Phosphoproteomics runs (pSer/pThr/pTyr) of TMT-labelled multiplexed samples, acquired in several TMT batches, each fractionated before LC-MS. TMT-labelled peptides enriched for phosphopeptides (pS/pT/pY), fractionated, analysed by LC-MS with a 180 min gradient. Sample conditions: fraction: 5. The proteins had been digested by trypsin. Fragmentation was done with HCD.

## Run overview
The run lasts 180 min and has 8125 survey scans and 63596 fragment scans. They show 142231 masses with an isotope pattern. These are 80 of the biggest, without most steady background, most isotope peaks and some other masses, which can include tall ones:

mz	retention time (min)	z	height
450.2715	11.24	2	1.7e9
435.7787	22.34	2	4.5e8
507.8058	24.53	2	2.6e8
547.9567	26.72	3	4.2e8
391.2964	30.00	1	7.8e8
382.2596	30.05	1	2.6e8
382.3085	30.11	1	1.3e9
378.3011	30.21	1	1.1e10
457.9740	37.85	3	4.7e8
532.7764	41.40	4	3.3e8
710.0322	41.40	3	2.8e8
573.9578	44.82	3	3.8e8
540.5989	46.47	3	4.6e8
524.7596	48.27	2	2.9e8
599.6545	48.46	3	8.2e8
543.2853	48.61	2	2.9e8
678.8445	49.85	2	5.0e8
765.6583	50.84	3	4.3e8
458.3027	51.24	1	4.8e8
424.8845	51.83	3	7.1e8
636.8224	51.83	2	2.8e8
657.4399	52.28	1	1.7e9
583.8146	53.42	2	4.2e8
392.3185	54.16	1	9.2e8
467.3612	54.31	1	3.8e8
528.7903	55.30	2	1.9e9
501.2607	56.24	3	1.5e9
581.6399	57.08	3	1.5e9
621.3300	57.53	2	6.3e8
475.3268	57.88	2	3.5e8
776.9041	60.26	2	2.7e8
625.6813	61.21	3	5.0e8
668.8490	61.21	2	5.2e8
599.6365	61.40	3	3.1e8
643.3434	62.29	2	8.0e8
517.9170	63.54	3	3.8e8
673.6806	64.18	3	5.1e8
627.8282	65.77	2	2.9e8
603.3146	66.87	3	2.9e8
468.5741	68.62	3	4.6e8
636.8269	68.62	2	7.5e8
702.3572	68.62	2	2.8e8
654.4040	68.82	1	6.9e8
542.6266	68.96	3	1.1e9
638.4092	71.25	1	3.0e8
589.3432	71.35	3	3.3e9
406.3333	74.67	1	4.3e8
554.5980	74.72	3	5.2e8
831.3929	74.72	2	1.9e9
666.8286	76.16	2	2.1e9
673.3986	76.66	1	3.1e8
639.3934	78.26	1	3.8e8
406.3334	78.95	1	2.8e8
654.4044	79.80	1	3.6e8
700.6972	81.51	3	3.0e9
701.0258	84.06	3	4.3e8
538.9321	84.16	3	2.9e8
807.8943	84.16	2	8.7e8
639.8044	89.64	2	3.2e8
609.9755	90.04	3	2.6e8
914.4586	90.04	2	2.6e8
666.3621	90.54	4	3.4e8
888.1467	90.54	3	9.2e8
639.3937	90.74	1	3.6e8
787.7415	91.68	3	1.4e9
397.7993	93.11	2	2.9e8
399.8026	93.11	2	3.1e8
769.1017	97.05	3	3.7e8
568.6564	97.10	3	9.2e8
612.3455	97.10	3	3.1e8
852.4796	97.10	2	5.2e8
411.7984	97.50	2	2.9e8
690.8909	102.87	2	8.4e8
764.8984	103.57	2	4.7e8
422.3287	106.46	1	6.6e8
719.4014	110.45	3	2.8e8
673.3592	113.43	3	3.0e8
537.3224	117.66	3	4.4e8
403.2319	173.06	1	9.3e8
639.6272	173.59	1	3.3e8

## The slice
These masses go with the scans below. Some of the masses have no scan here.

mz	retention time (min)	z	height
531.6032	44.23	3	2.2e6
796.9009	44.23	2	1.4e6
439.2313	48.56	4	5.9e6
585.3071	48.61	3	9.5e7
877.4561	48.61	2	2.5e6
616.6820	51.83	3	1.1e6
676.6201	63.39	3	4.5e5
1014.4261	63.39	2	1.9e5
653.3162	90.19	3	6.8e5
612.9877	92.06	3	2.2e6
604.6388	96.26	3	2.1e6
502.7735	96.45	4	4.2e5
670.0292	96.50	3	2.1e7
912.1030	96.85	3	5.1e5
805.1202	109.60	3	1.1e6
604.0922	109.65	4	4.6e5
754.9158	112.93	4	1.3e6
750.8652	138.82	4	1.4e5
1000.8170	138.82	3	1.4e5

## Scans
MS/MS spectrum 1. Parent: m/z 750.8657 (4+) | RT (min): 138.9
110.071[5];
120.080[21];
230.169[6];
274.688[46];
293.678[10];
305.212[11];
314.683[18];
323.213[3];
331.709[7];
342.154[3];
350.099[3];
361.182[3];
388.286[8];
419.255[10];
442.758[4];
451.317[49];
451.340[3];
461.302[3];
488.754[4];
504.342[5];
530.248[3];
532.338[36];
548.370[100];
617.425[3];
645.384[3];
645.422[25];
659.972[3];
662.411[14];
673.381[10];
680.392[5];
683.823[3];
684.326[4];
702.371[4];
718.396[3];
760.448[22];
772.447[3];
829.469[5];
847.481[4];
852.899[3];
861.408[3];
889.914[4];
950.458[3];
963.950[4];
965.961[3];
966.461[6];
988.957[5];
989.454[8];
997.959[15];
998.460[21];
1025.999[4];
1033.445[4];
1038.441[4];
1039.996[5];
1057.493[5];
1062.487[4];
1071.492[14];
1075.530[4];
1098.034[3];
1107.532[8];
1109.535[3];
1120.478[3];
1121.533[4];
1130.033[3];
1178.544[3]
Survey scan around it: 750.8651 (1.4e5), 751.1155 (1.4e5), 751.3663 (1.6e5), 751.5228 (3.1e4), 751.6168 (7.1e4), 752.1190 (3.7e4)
Top candidate: [TMTpro]-NLIDSM[Oxidation]DQEAFHGFS[Phospho]FVNPK[TMTpro], probable, 95%
Marked peaks:
| m/z | ion |
|---|---|
| 451.317 | y1 |
| 548.370 | y2 |
| 274.688 | y2++ |
| 662.411 | y3 |
| 331.709 | y3++ |
| 419.255 | b1 |
| 532.338 | b2 |
| 645.422 | b3 |
| 760.448 | b4 |
| 847.481 | b5 |
| 1109.535 | b7 |
| 861.408 | b12++ |
| 889.914 | b13++ |
| 1120.478 | b16++ |
| 645.384 | y3-NH3 |
| 829.469 | b5-H2O |
| 852.899 | b12-NH3++ |
| 997.959 | b15-H3PO4++ |
| 1038.441 | b15-NH3++ |
| 1071.492 | b16-H3PO4++ |
| 504.342 | a2 |
| 617.425 | a3 |
| 342.154 | internal FHG |
| 350.099 | internal DSM[Oxidation] |
| 110.071 | imm(H) |
| 120.080 | imm(F) |
| 305.212 | tag ion |
| 998.460 | b15-H3PO4++ iso1 |

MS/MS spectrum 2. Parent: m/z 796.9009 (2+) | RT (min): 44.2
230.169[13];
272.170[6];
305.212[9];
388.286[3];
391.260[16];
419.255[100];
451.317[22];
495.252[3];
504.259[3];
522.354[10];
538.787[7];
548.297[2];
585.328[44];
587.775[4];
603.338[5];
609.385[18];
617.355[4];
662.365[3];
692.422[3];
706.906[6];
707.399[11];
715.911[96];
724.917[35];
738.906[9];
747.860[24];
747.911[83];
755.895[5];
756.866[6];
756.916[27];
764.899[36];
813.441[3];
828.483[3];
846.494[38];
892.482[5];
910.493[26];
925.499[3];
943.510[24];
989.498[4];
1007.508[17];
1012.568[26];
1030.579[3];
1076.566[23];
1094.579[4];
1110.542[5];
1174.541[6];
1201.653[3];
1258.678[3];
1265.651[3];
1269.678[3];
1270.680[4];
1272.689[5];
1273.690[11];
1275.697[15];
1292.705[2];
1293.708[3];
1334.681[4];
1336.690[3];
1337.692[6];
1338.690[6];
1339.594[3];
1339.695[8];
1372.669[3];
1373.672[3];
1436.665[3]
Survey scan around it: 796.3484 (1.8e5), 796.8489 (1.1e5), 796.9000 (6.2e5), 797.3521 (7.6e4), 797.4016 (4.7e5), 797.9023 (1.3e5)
Top candidate: [TMTpro]-NPS[Phospho]PGM[Oxidation]SAK[TMTpro], confident, 98%
Marked peaks:
| m/z | ion |
|---|---|
| 451.317 | y1 |
| 522.354 | y2 |
| 609.385 | y3 |
| 813.441 | y5 |
| 910.493 | y6 |
| 1174.541 | y8 |
| 587.775 | y8++ |
| 419.255 | b1 |
| 692.422 | y4-CH4SO |
| 846.494 | y6-CH4SO |
| 892.482 | y6-H2O |
| 1076.566 | y8-H3PO4 |
| 1110.542 | y8-CH4SO |
| 538.787 | y8-H3PO4++ |
| 585.328 | b3-H3PO4 |
| 391.260 | a1 |
| 747.911 | precursor-H3PO4++ |
| 764.899 | precursor-CH4SO++ |
| 305.212 | tag ion |

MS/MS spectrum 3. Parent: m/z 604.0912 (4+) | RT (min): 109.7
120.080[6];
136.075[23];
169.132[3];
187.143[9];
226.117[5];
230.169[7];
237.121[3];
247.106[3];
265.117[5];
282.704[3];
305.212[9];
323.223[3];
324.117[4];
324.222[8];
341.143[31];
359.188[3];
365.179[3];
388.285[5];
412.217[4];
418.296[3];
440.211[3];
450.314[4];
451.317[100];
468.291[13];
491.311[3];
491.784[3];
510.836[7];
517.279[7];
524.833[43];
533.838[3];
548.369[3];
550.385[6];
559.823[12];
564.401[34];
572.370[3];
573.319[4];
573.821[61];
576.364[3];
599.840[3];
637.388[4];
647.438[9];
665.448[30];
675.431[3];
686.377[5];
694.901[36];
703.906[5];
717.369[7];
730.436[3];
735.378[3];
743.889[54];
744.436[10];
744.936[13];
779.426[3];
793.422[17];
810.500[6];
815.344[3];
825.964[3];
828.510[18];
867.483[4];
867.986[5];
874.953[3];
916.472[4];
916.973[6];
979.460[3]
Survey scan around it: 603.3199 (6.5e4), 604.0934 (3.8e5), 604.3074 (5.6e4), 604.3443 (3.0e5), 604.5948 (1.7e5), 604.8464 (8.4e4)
Top candidate: [TMTpro]-K[TMTpro]S[Phospho]ELPQDVYTIK[TMTpro], probable, 95%
Marked peaks:
| m/z | ion |
|---|---|
| 451.317 | y1 |
| 564.401 | y2 |
| 282.704 | y2++ |
| 665.448 | y3 |
| 828.510 | y4 |
| 517.279 | b3++ |
| 573.821 | b4++ |
| 686.377 | b6++ |
| 743.889 | b7++ |
| 793.422 | b8++ |
| 874.953 | b9++ |
| 647.438 | y3-H2O |
| 324.222 | y3-H2O++ |
| 810.500 | y4-H2O |
| 468.291 | b3-H3PO4++ |
| 524.833 | b4-H3PO4++ |
| 637.388 | b6-H3PO4++ |
| 694.901 | b7-H3PO4++ |
| 735.378 | b7-NH3++ |
| 744.436 | b8-H3PO4++ |
| 825.964 | b9-H3PO4++ |
| 916.472 | b10-H2O++ |
| 599.840 | precursor-NH3++++ |
| 226.117 | internal PQ |
| 237.121 | internal YT-CO |
| 247.106 | internal YT-H2O |
| 265.117 | internal YT |
| 341.143 | internal PQD |
| 440.211 | internal PQDV |
| 136.075 | imm(Y) |
| 305.212 | tag ion |
| 744.936 | b8-H3PO4++ iso1 |
| 916.973 | b10-H2O++ iso1 |

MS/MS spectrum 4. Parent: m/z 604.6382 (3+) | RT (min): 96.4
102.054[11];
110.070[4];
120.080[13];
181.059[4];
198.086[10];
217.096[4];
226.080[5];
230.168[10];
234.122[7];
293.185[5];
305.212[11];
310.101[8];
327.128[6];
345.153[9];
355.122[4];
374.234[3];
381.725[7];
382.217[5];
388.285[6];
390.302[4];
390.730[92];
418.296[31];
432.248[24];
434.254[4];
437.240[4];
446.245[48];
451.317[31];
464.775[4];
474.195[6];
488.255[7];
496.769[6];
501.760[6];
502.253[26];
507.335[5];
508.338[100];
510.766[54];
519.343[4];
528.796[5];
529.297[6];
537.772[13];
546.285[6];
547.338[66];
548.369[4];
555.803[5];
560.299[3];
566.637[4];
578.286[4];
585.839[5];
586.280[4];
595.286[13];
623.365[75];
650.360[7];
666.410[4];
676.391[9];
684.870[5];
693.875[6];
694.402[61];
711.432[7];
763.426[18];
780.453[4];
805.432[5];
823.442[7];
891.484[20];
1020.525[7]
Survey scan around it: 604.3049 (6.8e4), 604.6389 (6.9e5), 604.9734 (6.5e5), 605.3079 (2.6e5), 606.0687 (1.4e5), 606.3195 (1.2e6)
Top candidate: [TMTpro]-LEEIT[Phospho]M[Oxidation]DGAK[TMTpro] selected as M+1, possible, 50%; alternatively [TMTpro]-S[Phospho]SVTETEADGK[TMTpro], unlikely, 10%; alternatively [TMTpro]-LEELT[Phospho]M[Oxidation]DGAK[TMTpro] selected as M+1, unlikely, 5%; alternatively anything else, unlikely, 35%
Marked peaks (best match):
| m/z | ion |
|---|---|
| 451.317 | y1 |
| 694.402 | y4 |
| 418.296 | b1 |
| 547.338 | b2 |
| 676.391 | y4-H2O |
| 390.302 | a1 |
| 519.343 | a2 |
| 102.054 | imm(E) |
| 305.212 | tag ion |

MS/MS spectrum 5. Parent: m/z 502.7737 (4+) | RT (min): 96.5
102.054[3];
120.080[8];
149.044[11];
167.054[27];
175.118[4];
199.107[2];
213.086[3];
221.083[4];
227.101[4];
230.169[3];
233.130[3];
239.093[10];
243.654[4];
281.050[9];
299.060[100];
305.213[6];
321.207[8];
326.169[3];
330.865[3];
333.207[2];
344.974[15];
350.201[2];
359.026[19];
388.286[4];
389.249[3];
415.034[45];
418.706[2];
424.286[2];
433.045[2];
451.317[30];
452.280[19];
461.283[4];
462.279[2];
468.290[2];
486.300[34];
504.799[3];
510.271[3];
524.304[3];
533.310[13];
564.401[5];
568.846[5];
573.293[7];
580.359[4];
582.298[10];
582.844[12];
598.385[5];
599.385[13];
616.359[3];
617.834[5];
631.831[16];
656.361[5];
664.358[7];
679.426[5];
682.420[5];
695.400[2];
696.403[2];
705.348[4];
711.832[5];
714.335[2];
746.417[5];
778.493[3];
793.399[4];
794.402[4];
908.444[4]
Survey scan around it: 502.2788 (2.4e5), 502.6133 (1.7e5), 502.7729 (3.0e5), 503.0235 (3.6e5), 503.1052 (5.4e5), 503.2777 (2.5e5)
Top candidate: [TMTpro]-K[TMTpro]S[Phospho]DSGVM[Oxidation]LPTLR, probable, 95%
Marked peaks:
| m/z | ion |
|---|---|
| 175.118 | y1 |
| 389.249 | y3 |
| 486.300 | y4 |
| 243.654 | y4++ |
| 599.385 | y5 |
| 746.417 | y6 |
| 510.271 | b3++ |
| 582.298 | b5++ |
| 631.831 | b6++ |
| 705.348 | b7++ |
| 468.290 | y4-H2O |
| 682.420 | y6-CH4SO |
| 461.283 | b3-H3PO4++ |
| 504.799 | b4-H3PO4++ |
| 533.310 | b5-H3PO4++ |
| 573.293 | b5-H2O++ |
| 582.844 | b6-H3PO4++ |
| 656.361 | b7-H3PO4++ |
| 305.213 | tag ion |

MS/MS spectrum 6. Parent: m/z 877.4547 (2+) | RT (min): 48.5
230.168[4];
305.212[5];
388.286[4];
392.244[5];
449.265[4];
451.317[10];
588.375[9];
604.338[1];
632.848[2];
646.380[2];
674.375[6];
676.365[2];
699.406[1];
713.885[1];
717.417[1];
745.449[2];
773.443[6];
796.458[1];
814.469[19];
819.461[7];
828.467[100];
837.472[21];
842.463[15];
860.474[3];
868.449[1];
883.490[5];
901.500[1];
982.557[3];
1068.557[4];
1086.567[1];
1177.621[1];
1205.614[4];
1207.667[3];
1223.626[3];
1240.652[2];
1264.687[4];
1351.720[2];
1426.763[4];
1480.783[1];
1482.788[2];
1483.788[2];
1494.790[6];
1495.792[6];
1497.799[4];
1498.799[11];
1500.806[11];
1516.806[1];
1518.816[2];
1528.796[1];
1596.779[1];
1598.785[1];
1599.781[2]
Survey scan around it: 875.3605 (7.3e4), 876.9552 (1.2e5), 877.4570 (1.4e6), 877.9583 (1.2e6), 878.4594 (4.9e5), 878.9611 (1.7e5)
Top candidate: [TMTpro]-SGPQVS[Phospho]PEHK[TMTpro], confident, 99%
Marked peaks:
| m/z | ion |
|---|---|
| 451.317 | y1 |
| 588.375 | y2 |
| 717.417 | y3 |
| 814.469 | y4 |
| 392.244 | b1 |
| 449.265 | b2 |
| 674.375 | b4 |
| 773.443 | b5 |
| 699.406 | y3-H2O |
| 796.458 | y4-H2O |
| 883.490 | y5-H3PO4 |
| 982.557 | y6-H3PO4 |
| 1207.667 | y8-H3PO4 |
| 604.338 | y8-H3PO4++ |
| 1264.687 | y9-H3PO4 |
| 632.848 | y9-H3PO4++ |
| 842.463 | b6-H3PO4 |
| 1068.557 | b8-H3PO4 |
| 1205.614 | b9-H3PO4 |
| 646.380 | a4 |
| 745.449 | a5 |
| 828.467 | precursor-H3PO4++ |
| 868.449 | precursor-H2O++ |
| 305.212 | tag ion |

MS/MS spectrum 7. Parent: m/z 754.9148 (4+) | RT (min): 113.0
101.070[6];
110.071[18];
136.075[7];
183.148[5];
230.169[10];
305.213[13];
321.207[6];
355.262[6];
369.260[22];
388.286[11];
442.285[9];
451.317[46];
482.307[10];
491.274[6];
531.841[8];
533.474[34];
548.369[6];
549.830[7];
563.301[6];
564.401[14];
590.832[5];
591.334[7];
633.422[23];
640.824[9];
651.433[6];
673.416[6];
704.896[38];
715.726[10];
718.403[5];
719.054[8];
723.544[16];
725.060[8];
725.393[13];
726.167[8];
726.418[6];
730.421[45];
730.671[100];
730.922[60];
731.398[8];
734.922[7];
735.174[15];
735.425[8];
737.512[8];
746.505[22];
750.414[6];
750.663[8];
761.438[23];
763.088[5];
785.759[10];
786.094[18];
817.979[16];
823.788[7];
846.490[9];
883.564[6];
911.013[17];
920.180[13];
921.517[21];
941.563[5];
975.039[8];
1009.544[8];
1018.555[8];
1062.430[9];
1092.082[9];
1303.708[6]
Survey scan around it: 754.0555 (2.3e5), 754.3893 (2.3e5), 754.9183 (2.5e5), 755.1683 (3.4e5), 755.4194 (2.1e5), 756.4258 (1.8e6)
Top candidate: [TMTpro]-K[TMTpro]PEVSGSDILGEAGSHIS[Phospho]LK[TMTpro], confident, 99%
Marked peaks:
| m/z | ion |
|---|---|
| 451.317 | y1 |
| 564.401 | y2 |
| 731.398 | y3 |
| 491.274 | y5++ |
| 563.301 | y7++ |
| 737.512 | b1 |
| 369.260 | b1++ |
| 482.307 | b3++ |
| 531.841 | b4++ |
| 704.896 | b8++ |
| 761.438 | b9++ |
| 817.979 | b10++ |
| 846.490 | b11++ |
| 911.013 | b12++ |
| 975.039 | b14++ |
| 1018.555 | b15++ |
| 725.060 | b16+++ |
| 633.422 | y3-H3PO4 |
| 746.505 | y4-H3PO4 |
| 883.564 | y5-H3PO4 |
| 442.285 | y5-H3PO4++ |
| 549.830 | y8-H3PO4++ |
| 1009.544 | b15-H2O++ |
| 730.421 | precursor-H3PO4++++ |
| 750.414 | precursor-H2O++++ |
| 750.663 | precursor-NH3++++ |
| 110.071 | imm(H) |
| 305.213 | tag ion |
| 725.393 | b16+++ iso1 |
| 730.671 | precursor-H3PO4++++ iso1 |
| 730.922 | precursor-H3PO4++++ iso2 |

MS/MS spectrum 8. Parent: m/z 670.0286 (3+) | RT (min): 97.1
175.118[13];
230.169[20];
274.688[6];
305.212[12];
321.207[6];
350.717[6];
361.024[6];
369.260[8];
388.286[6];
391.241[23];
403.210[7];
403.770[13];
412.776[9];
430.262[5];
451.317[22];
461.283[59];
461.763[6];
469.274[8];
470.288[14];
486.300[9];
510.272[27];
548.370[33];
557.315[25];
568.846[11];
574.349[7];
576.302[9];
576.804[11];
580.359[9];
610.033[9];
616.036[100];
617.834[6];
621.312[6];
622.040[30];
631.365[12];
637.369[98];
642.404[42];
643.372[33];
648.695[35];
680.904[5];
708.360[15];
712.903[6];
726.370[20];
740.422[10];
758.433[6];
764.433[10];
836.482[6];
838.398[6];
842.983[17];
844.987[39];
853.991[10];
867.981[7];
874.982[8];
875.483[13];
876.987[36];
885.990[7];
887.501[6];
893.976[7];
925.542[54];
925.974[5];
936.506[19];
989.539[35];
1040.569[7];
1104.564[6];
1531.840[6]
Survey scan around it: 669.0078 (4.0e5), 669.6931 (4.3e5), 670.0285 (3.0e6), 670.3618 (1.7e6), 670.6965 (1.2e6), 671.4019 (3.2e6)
The same neutral mass as scan 5, at another charge. The peaks in common include scan 5's b3++, y1 and y4.
Top candidate: [TMTpro]-K[TMTpro]S[Phospho]DSGVM[Oxidation]LPTLR, likely, 70%; alternatively anything else, unlikely, 30%
Marked peaks:
| m/z | ion |
|---|---|
| 175.118 | y1 |
| 486.300 | y4 |
| 989.539 | y9 |
| 1104.564 | y10 |
| 369.260 | b1++ |
| 510.272 | b3++ |
| 469.274 | y4-NH3 |
| 925.542 | y9-CH4SO |
| 1040.569 | y10-CH4SO |
| 403.770 | b2-H3PO4++ |
| 461.283 | b3-H3PO4++ |
| 712.903 | b8-H3PO4++ |
| 637.369 | precursor-H3PO4+++ |
| 648.695 | precursor-CH4SO+++ |
| 305.212 | tag ion |

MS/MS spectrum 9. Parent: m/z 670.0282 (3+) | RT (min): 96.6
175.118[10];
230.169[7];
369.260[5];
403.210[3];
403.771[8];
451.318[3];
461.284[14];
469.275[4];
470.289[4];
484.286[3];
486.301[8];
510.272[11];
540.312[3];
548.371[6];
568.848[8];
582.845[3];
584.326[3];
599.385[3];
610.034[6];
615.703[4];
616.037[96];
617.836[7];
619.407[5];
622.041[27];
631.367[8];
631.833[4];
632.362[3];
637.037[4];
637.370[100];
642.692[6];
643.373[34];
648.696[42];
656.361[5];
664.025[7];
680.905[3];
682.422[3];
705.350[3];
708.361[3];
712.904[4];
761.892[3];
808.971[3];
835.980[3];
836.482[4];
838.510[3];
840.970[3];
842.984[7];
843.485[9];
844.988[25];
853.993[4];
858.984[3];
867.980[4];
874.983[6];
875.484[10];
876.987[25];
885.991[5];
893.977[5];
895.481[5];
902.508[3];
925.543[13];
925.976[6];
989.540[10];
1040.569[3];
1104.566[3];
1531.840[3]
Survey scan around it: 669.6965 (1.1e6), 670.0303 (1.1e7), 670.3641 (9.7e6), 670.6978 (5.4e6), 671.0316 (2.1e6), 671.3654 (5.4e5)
The same neutral mass as scan 5, at another charge and at about the same time. The peaks in common include that scan's b3++, b6++, b7++, y1, y4 and y5.
Top candidate: [TMTpro]-K[TMTpro]S[Phospho]DSGVM[Oxidation]LPTLR, confident, 99%
Marked peaks:
| m/z | ion |
|---|---|
| 175.118 | y1 |
| 486.301 | y4 |
| 599.385 | y5 |
| 902.508 | y8 |
| 989.540 | y9 |
| 1104.566 | y10 |
| 369.260 | b1++ |
| 510.272 | b3++ |
| 631.833 | b6++ |
| 705.350 | b7++ |
| 761.892 | b8++ |
| 469.275 | y4-NH3 |
| 682.422 | y6-CH4SO |
| 838.510 | y8-CH4SO |
| 925.543 | y9-CH4SO |
| 1040.569 | y10-CH4SO |
| 403.771 | b2-H3PO4++ |
| 461.284 | b3-H3PO4++ |
| 582.845 | b6-H3PO4++ |
| 656.361 | b7-H3PO4++ |
| 712.904 | b8-H3PO4++ |
| 637.370 | precursor-H3PO4+++ |
| 648.696 | precursor-CH4SO+++ |
| 664.025 | precursor-H2O+++ |

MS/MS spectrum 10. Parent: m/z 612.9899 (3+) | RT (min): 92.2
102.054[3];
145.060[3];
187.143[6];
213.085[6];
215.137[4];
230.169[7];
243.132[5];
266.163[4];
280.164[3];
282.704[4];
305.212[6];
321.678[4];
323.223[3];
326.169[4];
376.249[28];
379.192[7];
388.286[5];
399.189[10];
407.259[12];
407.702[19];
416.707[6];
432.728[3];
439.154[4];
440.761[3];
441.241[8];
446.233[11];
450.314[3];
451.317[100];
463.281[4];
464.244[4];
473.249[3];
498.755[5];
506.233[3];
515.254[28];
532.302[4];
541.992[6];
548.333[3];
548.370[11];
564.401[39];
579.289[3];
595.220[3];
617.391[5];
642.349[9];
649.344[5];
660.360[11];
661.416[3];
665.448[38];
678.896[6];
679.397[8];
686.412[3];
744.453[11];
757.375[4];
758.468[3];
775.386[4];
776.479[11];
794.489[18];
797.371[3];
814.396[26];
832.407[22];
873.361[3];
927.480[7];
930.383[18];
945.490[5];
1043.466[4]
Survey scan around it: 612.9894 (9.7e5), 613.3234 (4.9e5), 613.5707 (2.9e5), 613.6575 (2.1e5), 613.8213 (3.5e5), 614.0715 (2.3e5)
Top candidate: [TMTpro]-ASS[Phospho]QDGLETLK[TMTpro], probable, 95%
Marked peaks:
| m/z | ion |
|---|---|
| 451.317 | y1 |
| 564.401 | y2 |
| 282.704 | y2++ |
| 665.448 | y3 |
| 794.489 | y4 |
| 376.249 | b1 |
| 463.281 | b2 |
| 873.361 | b5 |
| 930.383 | b6 |
| 1043.466 | b7 |
| 776.479 | y4-H2O |
| 532.302 | b3-H3PO4 |
| 660.360 | b4-H3PO4 |
| 775.386 | b5-H3PO4 |
| 832.407 | b6-H3PO4 |
| 945.490 | b7-H3PO4 |
| 187.143 | internal TL-CO |
| 215.137 | internal TL |
| 243.132 | internal LE |
| 102.054 | imm(E) |
| 305.212 | tag ion |

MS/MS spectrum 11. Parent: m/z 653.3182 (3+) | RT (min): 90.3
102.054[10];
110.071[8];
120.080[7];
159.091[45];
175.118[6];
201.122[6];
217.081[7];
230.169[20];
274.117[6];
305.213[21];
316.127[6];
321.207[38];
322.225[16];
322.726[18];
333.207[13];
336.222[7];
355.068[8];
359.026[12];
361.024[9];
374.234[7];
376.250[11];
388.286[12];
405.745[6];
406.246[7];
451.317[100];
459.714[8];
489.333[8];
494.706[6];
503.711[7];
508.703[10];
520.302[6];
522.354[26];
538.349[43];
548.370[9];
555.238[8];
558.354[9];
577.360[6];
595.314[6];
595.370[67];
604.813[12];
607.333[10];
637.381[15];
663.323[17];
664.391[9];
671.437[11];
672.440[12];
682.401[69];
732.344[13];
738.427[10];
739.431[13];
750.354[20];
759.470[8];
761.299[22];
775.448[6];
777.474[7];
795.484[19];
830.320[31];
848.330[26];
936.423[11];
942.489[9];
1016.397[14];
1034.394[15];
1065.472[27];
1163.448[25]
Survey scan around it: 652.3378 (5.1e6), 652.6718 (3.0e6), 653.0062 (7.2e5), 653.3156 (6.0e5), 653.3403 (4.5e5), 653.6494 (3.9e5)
Top candidate: [TMTpro]-S[Phospho]SSDSWELSGSK[TMTpro], possible, 45%; alternatively [TMTpro]-SS[Phospho]SDSWELSGSK[TMTpro], unlikely, 30%; alternatively [TMTpro]-SSS[Phospho]DSWELSGSK[TMTpro], unlikely, 25%
Marked peaks (best match):
| m/z | ion |
|---|---|
| 451.317 | y1 |
| 538.349 | y2 |
| 595.370 | y3 |
| 682.401 | y4 |
| 795.484 | y5 |
| 761.299 | b4 |
| 848.330 | b5 |
| 1163.448 | b7 |
| 577.360 | y3-H2O |
| 664.391 | y4-H2O |
| 777.474 | y5-H2O |
| 663.323 | b4-H3PO4 |
| 750.354 | b5-H3PO4 |
| 830.320 | b5-H2O |
| 1016.397 | b6-H2O |
| 1065.472 | b7-H3PO4 |
| 201.122 | internal LS |
| 274.117 | internal SW |
| 316.127 | internal WE |
| 102.054 | imm(E) |
| 159.091 | imm(W) |
| 305.213 | tag ion |

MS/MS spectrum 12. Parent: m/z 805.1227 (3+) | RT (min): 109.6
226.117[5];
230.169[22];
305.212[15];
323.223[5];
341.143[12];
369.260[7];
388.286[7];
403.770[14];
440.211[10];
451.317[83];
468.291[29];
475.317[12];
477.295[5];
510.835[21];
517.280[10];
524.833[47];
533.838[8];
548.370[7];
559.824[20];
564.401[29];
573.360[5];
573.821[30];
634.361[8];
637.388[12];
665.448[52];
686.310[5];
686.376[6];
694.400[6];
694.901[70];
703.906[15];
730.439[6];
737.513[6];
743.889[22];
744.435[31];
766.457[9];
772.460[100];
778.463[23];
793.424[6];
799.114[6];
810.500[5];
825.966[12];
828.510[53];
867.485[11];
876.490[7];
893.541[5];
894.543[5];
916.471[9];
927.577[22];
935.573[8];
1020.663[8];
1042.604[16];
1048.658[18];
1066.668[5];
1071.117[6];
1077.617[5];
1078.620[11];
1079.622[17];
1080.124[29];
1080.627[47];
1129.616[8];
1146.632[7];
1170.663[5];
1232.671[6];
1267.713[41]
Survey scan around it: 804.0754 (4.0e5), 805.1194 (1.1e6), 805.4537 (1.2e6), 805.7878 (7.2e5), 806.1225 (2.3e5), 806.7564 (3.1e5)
Same neutral mass as scan 3, at another charge and at about the same time. Recurring here: that scan's b4++, b6++, b7++, b8++, y1, y2, y3 and y4.
Top candidate: [TMTpro]-K[TMTpro]S[Phospho]ELPQDVYTIK[TMTpro], confident, 99%
Marked peaks:
| m/z | ion |
|---|---|
| 451.317 | y1 |
| 564.401 | y2 |
| 665.448 | y3 |
| 828.510 | y4 |
| 927.577 | y5 |
| 1042.604 | y6 |
| 1170.663 | y7 |
| 1267.713 | y8 |
| 634.361 | y8++ |
| 737.513 | b1 |
| 369.260 | b1++ |
| 517.280 | b3++ |
| 1146.632 | b4 |
| 573.821 | b4++ |
| 686.376 | b6++ |
| 743.889 | b7++ |
| 793.424 | b8++ |
| 810.500 | y4-H2O |
| 403.770 | b2-H3PO4++ |
| 935.573 | b3-H3PO4 |
| 468.291 | b3-H3PO4++ |
| 1048.658 | b4-H3PO4 |
| 1129.616 | b4-NH3 |
| 524.833 | b4-H3PO4++ |
| 573.360 | b5-H3PO4++ |
| 637.388 | b6-H3PO4++ |
| 694.901 | b7-H3PO4++ |
| 744.435 | b8-H3PO4++ |
| 825.966 | b9-H3PO4++ |
| 876.490 | b10-H3PO4++ |
| 916.471 | b10-H2O++ |
| 772.460 | precursor-H3PO4+++ |
| 799.114 | precursor-H2O+++ |
| 226.117 | internal PQ |
| 341.143 | internal PQD |
| 440.211 | internal PQDV |
| 305.212 | tag ion |

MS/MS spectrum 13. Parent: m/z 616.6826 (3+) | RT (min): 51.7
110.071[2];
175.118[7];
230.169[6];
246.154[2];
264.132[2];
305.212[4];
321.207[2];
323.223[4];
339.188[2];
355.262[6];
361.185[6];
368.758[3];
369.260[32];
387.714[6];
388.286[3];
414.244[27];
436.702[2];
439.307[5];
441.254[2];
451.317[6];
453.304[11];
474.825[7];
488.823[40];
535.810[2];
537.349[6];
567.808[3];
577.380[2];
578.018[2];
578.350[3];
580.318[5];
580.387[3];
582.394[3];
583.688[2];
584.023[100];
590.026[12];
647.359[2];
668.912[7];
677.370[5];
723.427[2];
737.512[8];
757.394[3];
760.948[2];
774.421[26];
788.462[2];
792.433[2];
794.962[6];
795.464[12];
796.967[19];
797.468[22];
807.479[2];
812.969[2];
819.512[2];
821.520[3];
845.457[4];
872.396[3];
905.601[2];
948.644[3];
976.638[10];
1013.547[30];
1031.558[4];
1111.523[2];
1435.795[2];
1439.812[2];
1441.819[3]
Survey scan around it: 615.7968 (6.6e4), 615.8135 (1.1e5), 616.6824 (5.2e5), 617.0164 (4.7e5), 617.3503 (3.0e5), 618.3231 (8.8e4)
Top candidate: [TMTpro]-K[TMTpro]PAAPPPS[Phospho]PAAR, confident, 98%
Marked peaks:
| m/z | ion |
|---|---|
| 175.118 | y1 |
| 246.154 | y2 |
| 414.244 | y4 |
| 872.396 | y8 |
| 436.702 | y8++ |
| 1111.523 | y11 |
| 737.512 | b1 |
| 369.260 | b1++ |
| 905.601 | b3 |
| 453.304 | b3++ |
| 976.638 | b4 |
| 488.823 | b4++ |
| 537.349 | b5++ |
| 580.318 | y6-H3PO4 |
| 677.370 | y7-H3PO4 |
| 339.188 | y7-H3PO4++ |
| 774.421 | y8-H3PO4 |
| 387.714 | y8-H3PO4++ |
| 845.457 | y9-H3PO4 |
| 1013.547 | y11-H3PO4 |
| 668.912 | b8-H3PO4++ |
| 948.644 | a4 |
| 584.023 | precursor-H3PO4+++ |
| 305.212 | tag ion |

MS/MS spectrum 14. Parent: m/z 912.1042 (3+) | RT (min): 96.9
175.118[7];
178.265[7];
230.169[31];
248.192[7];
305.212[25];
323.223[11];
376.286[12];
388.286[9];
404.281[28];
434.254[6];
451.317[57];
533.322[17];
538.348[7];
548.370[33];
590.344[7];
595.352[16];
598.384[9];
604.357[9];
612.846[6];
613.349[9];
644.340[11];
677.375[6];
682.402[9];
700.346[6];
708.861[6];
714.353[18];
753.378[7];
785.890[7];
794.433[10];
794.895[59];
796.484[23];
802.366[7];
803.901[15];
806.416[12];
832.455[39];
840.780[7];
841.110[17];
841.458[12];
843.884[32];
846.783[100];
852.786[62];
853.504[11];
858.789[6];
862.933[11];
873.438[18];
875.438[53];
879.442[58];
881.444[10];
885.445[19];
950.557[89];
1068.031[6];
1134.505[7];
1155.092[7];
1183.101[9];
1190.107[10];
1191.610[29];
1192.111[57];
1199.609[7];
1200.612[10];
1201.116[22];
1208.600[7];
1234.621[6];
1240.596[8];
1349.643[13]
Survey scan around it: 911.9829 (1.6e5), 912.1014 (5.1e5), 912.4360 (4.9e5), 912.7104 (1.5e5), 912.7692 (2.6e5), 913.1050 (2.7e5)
Top candidate: [TMTpro]-VEGSES[Phospho]PYVDRT[Phospho]PGPTFK[TMTpro], confident, 99%
Marked peaks:
| m/z | ion |
|---|---|
| 451.317 | y1 |
| 598.384 | y2 |
| 796.484 | y4 |
| 853.504 | y5 |
| 950.557 | y6 |
| 644.340 | y8++ |
| 881.444 | y12++ |
| 404.281 | b1 |
| 533.322 | b2 |
| 590.344 | b3 |
| 677.375 | b4 |
| 806.416 | b5 |
| 802.366 | b11++ |
| 682.402 | y3-NH3 |
| 595.352 | y8-H3PO4++ |
| 832.455 | y12-H3PO4++ |
| 875.438 | b6-H3PO4 |
| 1234.621 | b9-H3PO4 |
| 1349.643 | b10-H3PO4 |
| 753.378 | b11-H3PO4++ |
| 843.884 | b12-H3PO4++ |
| 376.286 | a1 |
| 879.442 | precursor-H3PO4+++ |
| 305.212 | tag ion |

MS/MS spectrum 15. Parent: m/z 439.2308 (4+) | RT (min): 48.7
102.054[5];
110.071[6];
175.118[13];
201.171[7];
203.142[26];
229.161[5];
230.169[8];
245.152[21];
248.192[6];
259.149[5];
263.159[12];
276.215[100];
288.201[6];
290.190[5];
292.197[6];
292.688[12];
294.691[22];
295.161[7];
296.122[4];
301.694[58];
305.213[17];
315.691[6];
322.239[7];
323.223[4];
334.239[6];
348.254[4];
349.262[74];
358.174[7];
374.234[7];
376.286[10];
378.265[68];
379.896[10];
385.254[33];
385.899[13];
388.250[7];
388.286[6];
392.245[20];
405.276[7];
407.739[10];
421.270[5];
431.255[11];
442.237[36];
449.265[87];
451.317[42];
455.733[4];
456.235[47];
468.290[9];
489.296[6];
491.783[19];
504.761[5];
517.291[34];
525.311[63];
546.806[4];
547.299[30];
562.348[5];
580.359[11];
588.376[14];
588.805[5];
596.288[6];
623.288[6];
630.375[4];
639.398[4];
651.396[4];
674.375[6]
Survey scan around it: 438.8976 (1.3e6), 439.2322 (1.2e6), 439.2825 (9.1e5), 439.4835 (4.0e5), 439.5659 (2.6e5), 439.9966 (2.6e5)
The same neutral mass as scan 6, at another charge and at about the same time. Shared peaks include that scan's b1, b2, b4, y1 and y2.
Top candidate: [TMTpro]-SGPQVS[Phospho]PEHK[TMTpro], confident, 99%
Marked peaks:
| m/z | ion |
|---|---|
| 451.317 | y1 |
| 588.376 | y2 |
| 294.691 | y2++ |
| 407.739 | y4++ |
| 392.245 | b1 |
| 449.265 | b2 |
| 674.375 | b4 |
| 491.783 | y6-H3PO4++ |
| 596.288 | y7-NH3++ |
| 431.255 | b2-H2O |
| 421.270 | a2 |
| 102.054 | imm(E) |
| 110.071 | imm(H) |
| 305.213 | tag ion |

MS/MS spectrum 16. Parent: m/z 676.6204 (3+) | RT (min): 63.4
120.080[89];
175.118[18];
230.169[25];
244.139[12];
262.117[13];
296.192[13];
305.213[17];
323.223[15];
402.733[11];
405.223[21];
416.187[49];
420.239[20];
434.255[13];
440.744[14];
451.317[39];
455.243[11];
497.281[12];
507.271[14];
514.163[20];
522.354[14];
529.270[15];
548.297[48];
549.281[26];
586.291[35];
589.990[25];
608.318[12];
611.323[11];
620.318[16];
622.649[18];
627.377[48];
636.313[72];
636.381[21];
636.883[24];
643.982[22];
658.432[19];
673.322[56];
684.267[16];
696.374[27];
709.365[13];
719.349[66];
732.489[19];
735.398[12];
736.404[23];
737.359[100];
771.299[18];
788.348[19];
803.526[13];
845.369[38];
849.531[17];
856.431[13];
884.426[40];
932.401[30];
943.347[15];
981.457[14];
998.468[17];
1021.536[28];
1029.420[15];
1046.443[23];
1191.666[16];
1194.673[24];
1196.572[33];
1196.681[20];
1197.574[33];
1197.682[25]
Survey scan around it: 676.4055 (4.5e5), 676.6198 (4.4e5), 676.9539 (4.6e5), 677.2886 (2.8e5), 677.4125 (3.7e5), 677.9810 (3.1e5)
Top candidate: [TMTpro]-DSETFNSGDSGLGDS[Phospho]R, confident, 99%
Marked peaks:
| m/z | ion |
|---|---|
| 175.118 | y1 |
| 514.163 | y4 |
| 684.267 | y6 |
| 771.299 | y7 |
| 943.347 | y9 |
| 420.239 | b1 |
| 507.271 | b2 |
| 636.313 | b3 |
| 737.359 | b4 |
| 884.426 | b5 |
| 998.468 | b6 |
| 244.139 | y2-H3PO4 |
| 416.187 | y4-H3PO4 |
| 529.270 | y5-H3PO4 |
| 586.291 | y6-H3PO4 |
| 673.322 | y7-H3PO4 |
| 788.348 | y8-H3PO4 |
| 845.369 | y9-H3PO4 |
| 932.401 | y10-H3PO4 |
| 1046.443 | y11-H3PO4 |
| 719.349 | b4-H2O |
| 608.318 | a3 |
| 709.365 | a4 |
| 856.431 | a5 |
| 262.117 | internal FN |
| 120.080 | imm(F) |
| 305.213 | tag ion |

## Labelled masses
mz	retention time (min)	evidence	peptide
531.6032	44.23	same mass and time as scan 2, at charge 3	[TMTpro]-NPS[Phospho]PGM[Oxidation]SAK[TMTpro]
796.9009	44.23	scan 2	[TMTpro]-NPS[Phospho]PGM[Oxidation]SAK[TMTpro]
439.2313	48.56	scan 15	[TMTpro]-SGPQVS[Phospho]PEHK[TMTpro]
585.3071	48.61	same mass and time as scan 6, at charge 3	[TMTpro]-SGPQVS[Phospho]PEHK[TMTpro]
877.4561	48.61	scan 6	[TMTpro]-SGPQVS[Phospho]PEHK[TMTpro]
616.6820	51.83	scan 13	[TMTpro]-K[TMTpro]PAAPPPS[Phospho]PAAR
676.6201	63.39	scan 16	[TMTpro]-DSETFNSGDSGLGDS[Phospho]R
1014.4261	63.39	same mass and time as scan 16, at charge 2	[TMTpro]-DSETFNSGDSGLGDS[Phospho]R
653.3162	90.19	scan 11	[TMTpro]-S[Phospho]SSDSWELSGSK[TMTpro] (site uncertain)
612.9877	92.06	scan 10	[TMTpro]-ASS[Phospho]QDGLETLK[TMTpro]
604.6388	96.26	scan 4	[TMTpro]-LEEIT[Phospho]M[Oxidation]DGAK[TMTpro] selected as M+1 (only a guess)
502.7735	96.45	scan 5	[TMTpro]-K[TMTpro]S[Phospho]DSGVM[Oxidation]LPTLR
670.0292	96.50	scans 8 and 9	[TMTpro]-K[TMTpro]S[Phospho]DSGVM[Oxidation]LPTLR
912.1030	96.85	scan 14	[TMTpro]-VEGSES[Phospho]PYVDRT[Phospho]PGPTFK[TMTpro]
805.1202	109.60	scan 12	[TMTpro]-K[TMTpro]S[Phospho]ELPQDVYTIK[TMTpro]
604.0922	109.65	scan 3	[TMTpro]-K[TMTpro]S[Phospho]ELPQDVYTIK[TMTpro]
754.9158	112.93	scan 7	[TMTpro]-K[TMTpro]PEVSGSDILGEAGSHIS[Phospho]LK[TMTpro]
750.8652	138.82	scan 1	[TMTpro]-NLIDSM[Oxidation]DQEAFHGFS[Phospho]FVNPK[TMTpro]
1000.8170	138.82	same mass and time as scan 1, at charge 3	[TMTpro]-NLIDSM[Oxidation]DQEAFHGFS[Phospho]FVNPK[TMTpro]